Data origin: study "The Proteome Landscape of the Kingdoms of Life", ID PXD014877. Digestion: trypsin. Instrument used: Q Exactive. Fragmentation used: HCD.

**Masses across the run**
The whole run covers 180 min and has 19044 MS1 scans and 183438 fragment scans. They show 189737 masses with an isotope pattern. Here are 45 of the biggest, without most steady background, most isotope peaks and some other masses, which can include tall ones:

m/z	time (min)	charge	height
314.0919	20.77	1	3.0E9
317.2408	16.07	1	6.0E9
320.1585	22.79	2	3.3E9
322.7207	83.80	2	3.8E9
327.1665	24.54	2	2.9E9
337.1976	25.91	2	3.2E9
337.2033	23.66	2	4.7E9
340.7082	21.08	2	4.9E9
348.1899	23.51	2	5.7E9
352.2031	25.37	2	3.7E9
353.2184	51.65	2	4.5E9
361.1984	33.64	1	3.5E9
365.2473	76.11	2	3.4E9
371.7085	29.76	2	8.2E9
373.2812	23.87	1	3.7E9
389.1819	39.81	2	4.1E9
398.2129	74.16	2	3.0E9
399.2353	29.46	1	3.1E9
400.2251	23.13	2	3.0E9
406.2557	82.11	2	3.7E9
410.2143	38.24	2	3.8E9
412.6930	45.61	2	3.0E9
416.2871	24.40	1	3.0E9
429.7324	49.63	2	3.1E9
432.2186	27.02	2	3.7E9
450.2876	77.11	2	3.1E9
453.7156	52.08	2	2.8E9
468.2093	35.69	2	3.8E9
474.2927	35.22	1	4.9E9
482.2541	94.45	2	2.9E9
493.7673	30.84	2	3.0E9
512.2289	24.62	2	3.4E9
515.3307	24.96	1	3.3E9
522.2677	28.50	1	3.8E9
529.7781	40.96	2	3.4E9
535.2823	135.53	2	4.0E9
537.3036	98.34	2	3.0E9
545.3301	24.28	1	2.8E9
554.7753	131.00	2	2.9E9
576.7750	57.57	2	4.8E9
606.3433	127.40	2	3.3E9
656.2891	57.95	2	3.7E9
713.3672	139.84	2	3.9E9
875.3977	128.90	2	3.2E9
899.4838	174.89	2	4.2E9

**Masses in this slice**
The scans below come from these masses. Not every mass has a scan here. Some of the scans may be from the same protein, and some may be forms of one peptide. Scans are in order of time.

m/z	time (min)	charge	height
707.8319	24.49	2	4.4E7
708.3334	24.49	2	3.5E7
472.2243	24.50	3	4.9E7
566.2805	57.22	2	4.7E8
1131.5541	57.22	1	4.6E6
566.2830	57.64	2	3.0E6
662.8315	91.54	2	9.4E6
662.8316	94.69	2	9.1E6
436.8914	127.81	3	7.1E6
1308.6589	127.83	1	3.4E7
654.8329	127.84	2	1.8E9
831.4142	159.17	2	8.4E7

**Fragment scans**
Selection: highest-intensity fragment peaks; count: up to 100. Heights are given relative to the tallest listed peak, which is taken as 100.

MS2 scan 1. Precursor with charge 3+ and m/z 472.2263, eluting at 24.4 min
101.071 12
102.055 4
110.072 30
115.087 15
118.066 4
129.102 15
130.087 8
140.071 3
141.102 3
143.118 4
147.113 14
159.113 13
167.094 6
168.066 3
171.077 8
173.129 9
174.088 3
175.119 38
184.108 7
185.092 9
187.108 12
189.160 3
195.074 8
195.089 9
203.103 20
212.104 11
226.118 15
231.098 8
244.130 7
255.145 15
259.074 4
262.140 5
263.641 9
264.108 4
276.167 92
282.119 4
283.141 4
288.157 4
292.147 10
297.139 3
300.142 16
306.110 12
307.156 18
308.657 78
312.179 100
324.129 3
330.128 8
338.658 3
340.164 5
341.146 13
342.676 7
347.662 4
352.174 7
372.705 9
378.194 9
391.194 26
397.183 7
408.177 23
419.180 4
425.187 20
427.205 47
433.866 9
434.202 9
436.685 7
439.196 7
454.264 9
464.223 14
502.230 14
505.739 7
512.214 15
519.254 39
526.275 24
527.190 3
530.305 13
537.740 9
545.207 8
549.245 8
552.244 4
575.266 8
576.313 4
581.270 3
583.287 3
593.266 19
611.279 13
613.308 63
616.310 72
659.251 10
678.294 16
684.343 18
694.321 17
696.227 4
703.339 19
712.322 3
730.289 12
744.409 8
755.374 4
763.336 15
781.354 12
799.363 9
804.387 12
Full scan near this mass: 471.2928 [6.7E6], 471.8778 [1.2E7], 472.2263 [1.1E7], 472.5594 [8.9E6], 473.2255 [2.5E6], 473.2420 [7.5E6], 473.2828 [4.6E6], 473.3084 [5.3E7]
Marked peaks: Imm-Q (101.071), Imm-E (102.055), Imm-H (110.072), y1 (175.119), a2 (203.103), b2 (231.098), int GHS-H2O (264.108), y2 (276.167), int GHS (282.119), int SVT (288.157), b6-H2O++ (297.139), y5-NH3++ (300.142), y5++ (308.657), int EGH (324.129), int PQD (341.146), b7-H2O++ (347.662), y6++ (352.174), y3 (391.194), y4-NH3 (502.230), b5 (512.214), y4 (519.254), a6 (583.287), b6-H2O (593.266), b6 (611.279), y5 (616.310), b7-H2O (694.321), y6 (703.339), b7 (712.322), b8-H2O (781.354), b8 (799.363), y7 (804.387)
Top hit: TEGHSVTSPQDTR
Confidence: 90%

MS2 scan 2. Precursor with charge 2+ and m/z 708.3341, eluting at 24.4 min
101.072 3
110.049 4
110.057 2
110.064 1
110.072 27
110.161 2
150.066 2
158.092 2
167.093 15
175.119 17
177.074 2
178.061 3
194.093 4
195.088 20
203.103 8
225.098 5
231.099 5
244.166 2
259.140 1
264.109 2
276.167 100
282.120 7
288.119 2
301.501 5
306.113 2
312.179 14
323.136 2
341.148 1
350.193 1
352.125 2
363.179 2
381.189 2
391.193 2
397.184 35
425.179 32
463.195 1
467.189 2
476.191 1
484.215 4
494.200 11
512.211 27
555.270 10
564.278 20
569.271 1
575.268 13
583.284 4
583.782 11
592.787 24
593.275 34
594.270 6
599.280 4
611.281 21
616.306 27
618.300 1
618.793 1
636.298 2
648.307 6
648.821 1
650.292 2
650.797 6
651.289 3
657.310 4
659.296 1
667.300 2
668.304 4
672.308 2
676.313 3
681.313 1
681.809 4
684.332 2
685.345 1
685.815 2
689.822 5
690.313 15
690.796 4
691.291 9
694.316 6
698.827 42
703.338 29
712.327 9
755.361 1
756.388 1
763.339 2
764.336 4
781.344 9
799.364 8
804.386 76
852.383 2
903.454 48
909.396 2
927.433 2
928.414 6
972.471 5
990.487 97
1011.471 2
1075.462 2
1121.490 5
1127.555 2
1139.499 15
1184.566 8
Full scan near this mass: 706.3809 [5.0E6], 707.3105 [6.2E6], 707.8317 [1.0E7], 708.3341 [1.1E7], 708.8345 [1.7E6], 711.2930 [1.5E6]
Marked peaks: Imm-Q (101.072), Imm-H (110.072), y1-NH3 (158.092), int GH-CO (167.093), y1 (175.119), int GH (195.088), a2 (203.103), int HS (225.098), b2 (231.099), y2-NH3 (259.140), int GHS-H2O (264.109), y2 (276.167), int GHS (282.120), b3 (288.119), int PQD (341.148), int GHSV (381.189), y3 (391.193), a4 (397.184), b4 (425.179), a5 (484.215), b5-H2O (494.200), b5 (512.211), y10-H2O++ (555.270), y10++ (564.278), a6 (583.284), y11-H2O++ (583.782), y11++ (592.787), b6-H2O (593.275), y5-NH3 (599.280), b6 (611.281), y5 (616.306), y12-H2O++ (648.307), y12++ (657.310), a7 (684.332), b7-H2O (694.316), precursor-H2O++ (698.827), y6 (703.338), b7 (712.327), b8-H2O (781.344), b8 (799.364), y7 (804.386), y8 (903.454), y9-H2O (972.471), y9 (990.487), b11-H2O (1121.490), y10 (1127.555), b11 (1139.499), y11 (1184.566)
Top hit: TEGHSVTSPQDTR selected as M+1
Confidence: 99%

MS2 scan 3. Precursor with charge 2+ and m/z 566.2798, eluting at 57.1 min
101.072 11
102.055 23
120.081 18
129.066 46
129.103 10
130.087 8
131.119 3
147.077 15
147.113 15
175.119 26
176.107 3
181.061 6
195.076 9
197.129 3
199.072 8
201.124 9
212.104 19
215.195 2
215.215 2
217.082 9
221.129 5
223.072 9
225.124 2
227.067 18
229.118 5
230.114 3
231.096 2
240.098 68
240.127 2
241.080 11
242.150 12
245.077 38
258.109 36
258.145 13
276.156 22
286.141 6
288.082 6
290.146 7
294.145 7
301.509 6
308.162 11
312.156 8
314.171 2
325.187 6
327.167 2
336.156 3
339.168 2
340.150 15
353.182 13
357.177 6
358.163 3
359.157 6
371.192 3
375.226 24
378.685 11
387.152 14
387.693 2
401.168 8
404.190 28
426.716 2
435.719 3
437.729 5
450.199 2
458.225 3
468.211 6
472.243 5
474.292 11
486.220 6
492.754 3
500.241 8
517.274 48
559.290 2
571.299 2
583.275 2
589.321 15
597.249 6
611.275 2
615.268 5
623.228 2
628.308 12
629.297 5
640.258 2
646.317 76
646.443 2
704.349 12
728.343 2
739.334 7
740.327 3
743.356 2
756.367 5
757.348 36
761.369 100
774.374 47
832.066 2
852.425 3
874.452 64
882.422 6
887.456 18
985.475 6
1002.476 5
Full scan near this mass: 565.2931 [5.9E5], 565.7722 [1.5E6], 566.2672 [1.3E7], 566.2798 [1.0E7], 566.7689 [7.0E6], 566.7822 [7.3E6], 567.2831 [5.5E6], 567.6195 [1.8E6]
Marked peaks: Imm-Q (101.072), a1 (102.055), y1-H2O (129.103), y1-NH3 (130.087), y1 (147.113), int VE-CO (201.124), int VE (229.118), a2 (230.114), b2-H2O (240.098), b2-NH3 (241.080), int QL (242.150), b2 (258.109), y2-H2O (258.145), y2 (276.156), int LGD (286.141), int GDD (288.082), int DVV (314.171), b3-H2O (353.182), b3 (371.192), y3 (375.226), int GDDV (387.152), int LGDD (401.168), y8++ (437.729), y4 (474.292), y9-H2O++ (492.754), y5 (589.321), b6-H2O (640.258), y6 (704.349), b7-H2O (739.334), y7-H2O (743.356), y7 (761.369), y8 (874.452)
Top hit: EQLGDDVVEK
Confidence: 99%
Probably co-isolated: EDLQELNDR/2 at m/z 566.27, with y1 (175.119), b2 (245.077), y2 (290.146), b3 (358.163), y3 (404.190), b4 (486.220), y4 (517.274), b5 (615.268), y5 (646.317), b6 (728.343), y6 (774.374), y7 (887.456)

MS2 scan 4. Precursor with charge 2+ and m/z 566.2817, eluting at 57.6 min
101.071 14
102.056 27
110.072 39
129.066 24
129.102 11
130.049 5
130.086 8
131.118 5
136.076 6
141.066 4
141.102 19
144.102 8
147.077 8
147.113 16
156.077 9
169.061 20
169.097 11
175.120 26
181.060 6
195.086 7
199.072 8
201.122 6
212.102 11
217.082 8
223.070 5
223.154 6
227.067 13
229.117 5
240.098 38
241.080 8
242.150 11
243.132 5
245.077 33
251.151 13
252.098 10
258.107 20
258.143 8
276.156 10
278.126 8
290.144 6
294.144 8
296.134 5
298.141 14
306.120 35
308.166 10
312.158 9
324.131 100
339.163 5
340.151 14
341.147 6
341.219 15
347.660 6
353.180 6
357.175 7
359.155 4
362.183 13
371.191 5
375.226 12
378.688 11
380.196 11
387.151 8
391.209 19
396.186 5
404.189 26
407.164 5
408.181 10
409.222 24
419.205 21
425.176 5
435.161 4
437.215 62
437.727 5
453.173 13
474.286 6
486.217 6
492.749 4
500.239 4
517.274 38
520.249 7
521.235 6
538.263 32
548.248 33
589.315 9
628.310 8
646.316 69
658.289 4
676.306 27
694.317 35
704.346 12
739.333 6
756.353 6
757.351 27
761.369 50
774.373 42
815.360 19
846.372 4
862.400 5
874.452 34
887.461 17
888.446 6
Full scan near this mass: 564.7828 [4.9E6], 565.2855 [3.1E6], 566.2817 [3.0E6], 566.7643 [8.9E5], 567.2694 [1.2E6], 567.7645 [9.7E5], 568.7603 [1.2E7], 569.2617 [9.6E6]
Same precursor as scan 3. Recurring here: that scan's y2, y3, y4, y5, y6, y7, y8 and y8++.
Marked peaks: Imm-Q (101.071), a1 (102.056), y1-H2O (129.102), y1-NH3 (130.086), y1 (147.113), b2-H2O (240.098), b2-NH3 (241.080), b2 (258.107), y2-H2O (258.143), y2 (276.156), b3-H2O (353.180), b3 (371.191), y3 (375.226), int GDDV (387.151), y8++ (437.727), y4 (474.286), y9-H2O++ (492.749), y5 (589.315), y6 (704.346), b7-H2O (739.333), b7 (757.351), y7 (761.369), y8 (874.452)
Top hit: EQLGDDVVEK
Confidence: 99%
Probably co-isolated: EDLQELNDR/2 at m/z 566.27, with y1 (175.120), b2 (245.077), y2 (290.144), y3 (404.189), b4 (486.217), y4 (517.274), y5 (646.316), y6 (774.373), y7 (887.461)

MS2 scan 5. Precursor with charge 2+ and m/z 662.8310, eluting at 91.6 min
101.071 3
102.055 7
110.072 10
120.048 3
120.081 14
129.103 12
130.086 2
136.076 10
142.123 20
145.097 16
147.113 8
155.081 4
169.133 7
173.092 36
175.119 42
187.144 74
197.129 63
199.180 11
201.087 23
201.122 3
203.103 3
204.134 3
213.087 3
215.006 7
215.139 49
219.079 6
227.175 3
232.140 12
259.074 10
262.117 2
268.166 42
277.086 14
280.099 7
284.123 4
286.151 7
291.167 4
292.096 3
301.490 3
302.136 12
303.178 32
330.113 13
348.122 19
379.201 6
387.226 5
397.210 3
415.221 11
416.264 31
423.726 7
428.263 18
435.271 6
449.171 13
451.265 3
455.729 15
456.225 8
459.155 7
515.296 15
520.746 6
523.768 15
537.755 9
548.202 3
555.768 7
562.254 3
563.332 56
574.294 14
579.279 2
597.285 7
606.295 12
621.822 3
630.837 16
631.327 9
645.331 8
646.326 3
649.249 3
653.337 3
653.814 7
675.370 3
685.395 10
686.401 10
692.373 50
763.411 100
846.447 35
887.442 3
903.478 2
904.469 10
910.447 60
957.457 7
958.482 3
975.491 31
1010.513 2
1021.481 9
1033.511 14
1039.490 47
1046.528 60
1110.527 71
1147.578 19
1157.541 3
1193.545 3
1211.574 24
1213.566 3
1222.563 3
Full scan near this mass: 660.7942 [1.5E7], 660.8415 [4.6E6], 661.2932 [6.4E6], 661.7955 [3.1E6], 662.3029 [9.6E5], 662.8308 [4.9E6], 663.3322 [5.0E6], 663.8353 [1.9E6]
Marked peaks: Imm-Q (101.071), Imm-E (102.055), Imm-F (120.081), int TA-CO (145.097), int TA-H2O (155.081), int TA (173.092), y1 (175.119), a2 (187.144), b2-H2O (197.129), int AE (201.087), b2 (215.139), int M[Oxidation]A (219.079), int EM[Oxidation]-H2O (259.074), b3-H2O (268.166), int EM[Oxidation] (277.086), int TAE-H2O (284.123), y2-NH3 (286.151), int TAE (302.136), y2 (303.178), int AEM[Oxidation]-H2O (330.113), int AEM[Oxidation] (348.122), a4 (387.226), b4-H2O (397.210), b4 (415.221), y3 (416.264), y7-CH4SO++ (423.726), int TAEM[Oxidation] (449.171), y7++ (455.729), y9-CH4SO++ (523.768), y9++ (555.768), b5 (562.254), y4 (563.332), y10-CH4SO++ (574.294), y10-H2O++ (597.285), y10++ (606.295), precursor-CH4SO++ (630.837), y5 (692.373), y6 (763.411), y7-CH4SO (846.447), y7 (910.447), y8-CH4SO (975.491), y8-H2O (1021.481), y8 (1039.490), y9-CH4SO (1046.528), y9 (1110.527), y10-CH4SO (1147.578), y10 (1211.574)
Top hit: ITAEM[Oxidation]AEFLQR
Confidence: 99%

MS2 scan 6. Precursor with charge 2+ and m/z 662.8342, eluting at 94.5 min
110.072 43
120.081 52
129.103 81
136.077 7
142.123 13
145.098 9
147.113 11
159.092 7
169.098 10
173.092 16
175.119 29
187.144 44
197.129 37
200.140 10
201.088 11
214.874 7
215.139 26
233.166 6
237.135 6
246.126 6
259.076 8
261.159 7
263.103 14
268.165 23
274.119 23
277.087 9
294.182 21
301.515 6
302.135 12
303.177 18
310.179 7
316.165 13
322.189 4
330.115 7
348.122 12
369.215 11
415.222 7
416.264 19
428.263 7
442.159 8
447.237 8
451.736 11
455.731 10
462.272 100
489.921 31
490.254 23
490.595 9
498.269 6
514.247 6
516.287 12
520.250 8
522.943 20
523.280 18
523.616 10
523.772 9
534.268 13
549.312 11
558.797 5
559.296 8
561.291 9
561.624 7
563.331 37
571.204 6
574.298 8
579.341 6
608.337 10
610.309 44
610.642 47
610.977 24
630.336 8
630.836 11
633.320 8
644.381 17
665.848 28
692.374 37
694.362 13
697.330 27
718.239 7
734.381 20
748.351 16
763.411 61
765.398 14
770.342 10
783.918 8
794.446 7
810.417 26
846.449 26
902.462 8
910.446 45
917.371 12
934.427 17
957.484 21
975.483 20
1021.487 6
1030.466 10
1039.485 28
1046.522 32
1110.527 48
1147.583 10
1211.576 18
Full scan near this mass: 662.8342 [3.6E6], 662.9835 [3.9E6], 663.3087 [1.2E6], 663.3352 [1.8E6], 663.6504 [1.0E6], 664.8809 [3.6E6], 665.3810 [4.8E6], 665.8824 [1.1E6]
The same precursor as scan 5, but 3 min later. The peaks in common include that scan's y4, y5, y6, y7, y7++, y8, y9 and y10.
Marked peaks: Imm-F (120.081), y1 (175.119), a2 (187.144), b2-H2O (197.129), b2 (215.139), b3-H2O (268.165), int TAE (302.135), y2 (303.177), int AEM[Oxidation]-H2O (330.115), int AEM[Oxidation] (348.122), b4 (415.222), y3 (416.264), y7++ (455.731), y8++ (520.250), y4 (563.331), precursor-CH4SO++ (630.836), y5 (692.374), y6 (763.411), y7-CH4SO (846.449), y7 (910.446), y8-H2O (1021.487), y8 (1039.485), y9-CH4SO (1046.522), y9 (1110.527), y10-CH4SO (1147.583), y10 (1211.576)
Top hit: ITAEM[Oxidation]AEFLQR
Confidence: 99%

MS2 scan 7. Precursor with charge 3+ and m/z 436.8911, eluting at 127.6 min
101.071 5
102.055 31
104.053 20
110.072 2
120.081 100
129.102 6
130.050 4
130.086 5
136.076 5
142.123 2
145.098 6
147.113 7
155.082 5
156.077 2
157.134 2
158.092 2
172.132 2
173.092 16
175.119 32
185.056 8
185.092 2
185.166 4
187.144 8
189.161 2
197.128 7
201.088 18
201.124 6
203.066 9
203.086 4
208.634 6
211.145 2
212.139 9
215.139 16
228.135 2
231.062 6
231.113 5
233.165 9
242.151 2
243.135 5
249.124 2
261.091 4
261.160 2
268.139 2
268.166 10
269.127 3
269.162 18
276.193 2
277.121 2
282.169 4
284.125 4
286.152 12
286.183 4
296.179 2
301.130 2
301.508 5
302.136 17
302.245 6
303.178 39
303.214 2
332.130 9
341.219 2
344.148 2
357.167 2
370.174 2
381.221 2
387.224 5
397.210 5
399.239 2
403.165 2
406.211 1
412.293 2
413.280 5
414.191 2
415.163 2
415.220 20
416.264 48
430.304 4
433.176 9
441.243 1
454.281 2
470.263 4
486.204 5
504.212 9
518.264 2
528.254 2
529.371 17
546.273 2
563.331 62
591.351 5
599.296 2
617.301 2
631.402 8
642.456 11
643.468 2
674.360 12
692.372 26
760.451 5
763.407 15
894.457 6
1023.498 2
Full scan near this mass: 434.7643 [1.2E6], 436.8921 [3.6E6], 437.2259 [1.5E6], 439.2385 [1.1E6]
Compared with scan 5, the neutral mass is about 16.00 Da lighter. The peaks in common include that scan's b2, b4, y1, y2, y3, y4, y5 and y6. Shifted by that mass: that scan's y7 to 894.457, y8 to 1023.498.
Marked peaks: Imm-Q (101.071), Imm-E (102.055), Imm-M (104.053), Imm-F (120.081), int TA-CO (145.098), int TA-H2O (155.082), y1-NH3 (158.092), int TA (173.092), y1 (175.119), a2 (187.144), b2-H2O (197.128), int AE (201.088), int MA (203.086), y3++ (208.634), b2 (215.139), int FL-CO (233.165), int LQ (242.151), int EF-CO (249.124), int EM (261.091), int FL (261.160), b3-H2O (268.166), int EF (277.121), y4++ (282.169), int TAE-H2O (284.125), y2-NH3 (286.152), int TAE (302.136), y2 (303.178), int AEM (332.130), a4 (387.224), b4-H2O (397.210), y3-NH3 (399.239), int AEMA (403.165), b4 (415.220), y3 (416.264), int TAEM (433.176), int EFLQ (518.264), b5-H2O (528.254), y4 (563.331), b6 (617.301), y5-H2O (674.360), y5 (692.372), y6 (763.407), y7 (894.457), y8 (1023.498)
Top hit: ITAEMAEFLQR
Confidence: 99%

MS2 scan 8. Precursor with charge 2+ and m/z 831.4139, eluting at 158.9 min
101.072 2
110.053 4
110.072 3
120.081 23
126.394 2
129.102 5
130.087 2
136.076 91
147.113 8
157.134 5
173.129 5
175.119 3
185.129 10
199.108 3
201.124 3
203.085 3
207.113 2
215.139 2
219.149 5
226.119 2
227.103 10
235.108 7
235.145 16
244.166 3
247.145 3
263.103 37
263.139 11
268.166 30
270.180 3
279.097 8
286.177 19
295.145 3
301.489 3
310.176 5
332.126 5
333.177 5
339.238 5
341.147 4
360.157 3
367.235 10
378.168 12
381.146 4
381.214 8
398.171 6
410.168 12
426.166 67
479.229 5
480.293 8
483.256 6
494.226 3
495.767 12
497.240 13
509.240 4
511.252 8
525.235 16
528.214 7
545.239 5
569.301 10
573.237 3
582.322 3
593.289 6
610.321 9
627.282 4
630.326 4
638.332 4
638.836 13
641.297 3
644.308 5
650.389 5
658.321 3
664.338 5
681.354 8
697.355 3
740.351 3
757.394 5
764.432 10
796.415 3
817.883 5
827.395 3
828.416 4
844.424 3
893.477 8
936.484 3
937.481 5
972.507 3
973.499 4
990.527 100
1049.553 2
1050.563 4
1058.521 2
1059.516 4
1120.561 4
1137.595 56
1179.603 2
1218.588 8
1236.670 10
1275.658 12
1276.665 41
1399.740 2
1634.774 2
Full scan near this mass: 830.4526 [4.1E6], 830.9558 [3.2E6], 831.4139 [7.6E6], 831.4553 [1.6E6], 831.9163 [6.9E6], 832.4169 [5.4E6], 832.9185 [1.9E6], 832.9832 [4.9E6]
Marked peaks: Imm-F (120.081), y1-H2O (129.102), y1-NH3 (130.087), Imm-Y (136.076), y1 (147.113), int PE-CO (199.108), int VF-CO (219.149), int PE (227.103), a2 (235.108), int YV-CO (235.145), int VF (247.145), b2 (263.103), int YV (263.139), int GLV (270.180), int DY (279.097), y2 (310.176), int PEN (341.147), int DYV (378.168), y3 (381.214), a3 (398.171), b3 (426.166), y9++ (495.767), a4 (497.240), int PENGL (511.252), b4 (525.235), y10++ (569.301), y11-NH3++ (610.321), y6 (650.389), y7 (764.432), y8 (893.477), y9-NH3 (973.499), y9 (990.527), y10-NH3 (1120.561), y10 (1137.595), y11 (1236.670)
Top hit: FDYVFPENGLVAYK
Confidence: 99%
Probably co-isolated: ALTVPELTQQVFDAK/2 at m/z 830.45, with b2 (185.129), b3 (286.177), y3 (333.177), y8 (936.484), y11 (1275.658)

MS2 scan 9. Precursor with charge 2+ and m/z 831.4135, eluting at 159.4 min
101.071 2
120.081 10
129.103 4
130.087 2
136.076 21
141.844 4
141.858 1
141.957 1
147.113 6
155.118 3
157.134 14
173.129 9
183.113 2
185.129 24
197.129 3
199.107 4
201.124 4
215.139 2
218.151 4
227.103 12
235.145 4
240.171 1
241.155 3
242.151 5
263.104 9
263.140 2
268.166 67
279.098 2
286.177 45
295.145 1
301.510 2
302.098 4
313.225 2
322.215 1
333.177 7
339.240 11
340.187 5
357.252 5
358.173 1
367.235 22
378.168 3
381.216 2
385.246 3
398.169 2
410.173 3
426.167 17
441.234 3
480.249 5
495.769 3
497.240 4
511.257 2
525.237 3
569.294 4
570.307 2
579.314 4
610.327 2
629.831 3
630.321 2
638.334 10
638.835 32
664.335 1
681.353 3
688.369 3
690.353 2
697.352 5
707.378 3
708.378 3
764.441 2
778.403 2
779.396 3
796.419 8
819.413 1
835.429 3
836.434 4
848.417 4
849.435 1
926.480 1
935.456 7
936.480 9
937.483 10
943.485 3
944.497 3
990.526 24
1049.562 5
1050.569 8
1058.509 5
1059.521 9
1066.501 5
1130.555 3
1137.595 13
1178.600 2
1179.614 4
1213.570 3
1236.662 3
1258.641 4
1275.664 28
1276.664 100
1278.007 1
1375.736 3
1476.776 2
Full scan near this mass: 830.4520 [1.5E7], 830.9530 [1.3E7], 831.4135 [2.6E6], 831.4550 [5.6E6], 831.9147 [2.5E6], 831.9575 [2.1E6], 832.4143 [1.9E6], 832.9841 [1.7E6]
Same precursor as scan 8. The peaks in common include scan 8's y1, y3, y7, y9, y9++, y10, y10++ and y11.
Marked peaks: Imm-F (120.081), y1-H2O (129.103), y1-NH3 (130.087), Imm-Y (136.076), y1 (147.113), b2 (263.104), y3 (381.216), a3 (398.169), b3 (426.167), y9++ (495.769), a4 (497.240), b4 (525.237), y10++ (569.294), y11-NH3++ (610.327), y7 (764.441), y9 (990.526), y10 (1137.595), y11 (1236.662)
Top hit: FDYVFPENGLVAYK
Confidence: 95%
Probably co-isolated: ALTVPELTQQVFDAK/2 at m/z 830.45, with b2 (185.129), y2 (218.151), b3 (286.177), y3 (333.177), b4 (385.246), y4 (480.249), y5 (579.314), y6 (707.378), y7 (835.429), y8 (936.480), y9 (1049.562), y10 (1178.600), y11 (1275.664)

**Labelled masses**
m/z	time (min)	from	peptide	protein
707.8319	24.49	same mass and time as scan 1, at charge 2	TEGHSVTSPQDTR	PMM2
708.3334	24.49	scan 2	TEGHSVTSPQDTR selected as M+1	PMM2
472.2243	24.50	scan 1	TEGHSVTSPQDTR	PMM2
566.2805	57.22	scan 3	EQLGDDVVEK	PMM2
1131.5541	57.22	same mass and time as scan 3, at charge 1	EQLGDDVVEK	PMM2
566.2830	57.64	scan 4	EQLGDDVVEK	PMM2
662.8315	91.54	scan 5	ITAEM[Oxidation]AEFLQR	PMM2
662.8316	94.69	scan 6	ITAEM[Oxidation]AEFLQR	PMM2
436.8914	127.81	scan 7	ITAEMAEFLQR	PMM2
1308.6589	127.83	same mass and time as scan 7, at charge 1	ITAEMAEFLQR	PMM2
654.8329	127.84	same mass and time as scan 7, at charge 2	ITAEMAEFLQR	PMM2
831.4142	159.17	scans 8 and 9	FDYVFPENGLVAYK	PMM2

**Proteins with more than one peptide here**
- Scans 1, 2, 3, 4, 5, 6, 7, 8 and 9: 4 peptides of Phosphomannomutase (PMM2, A0A8V0Z0B1). These scans cover residues 57-67, 87-110 and 259-271 of its 279 residues.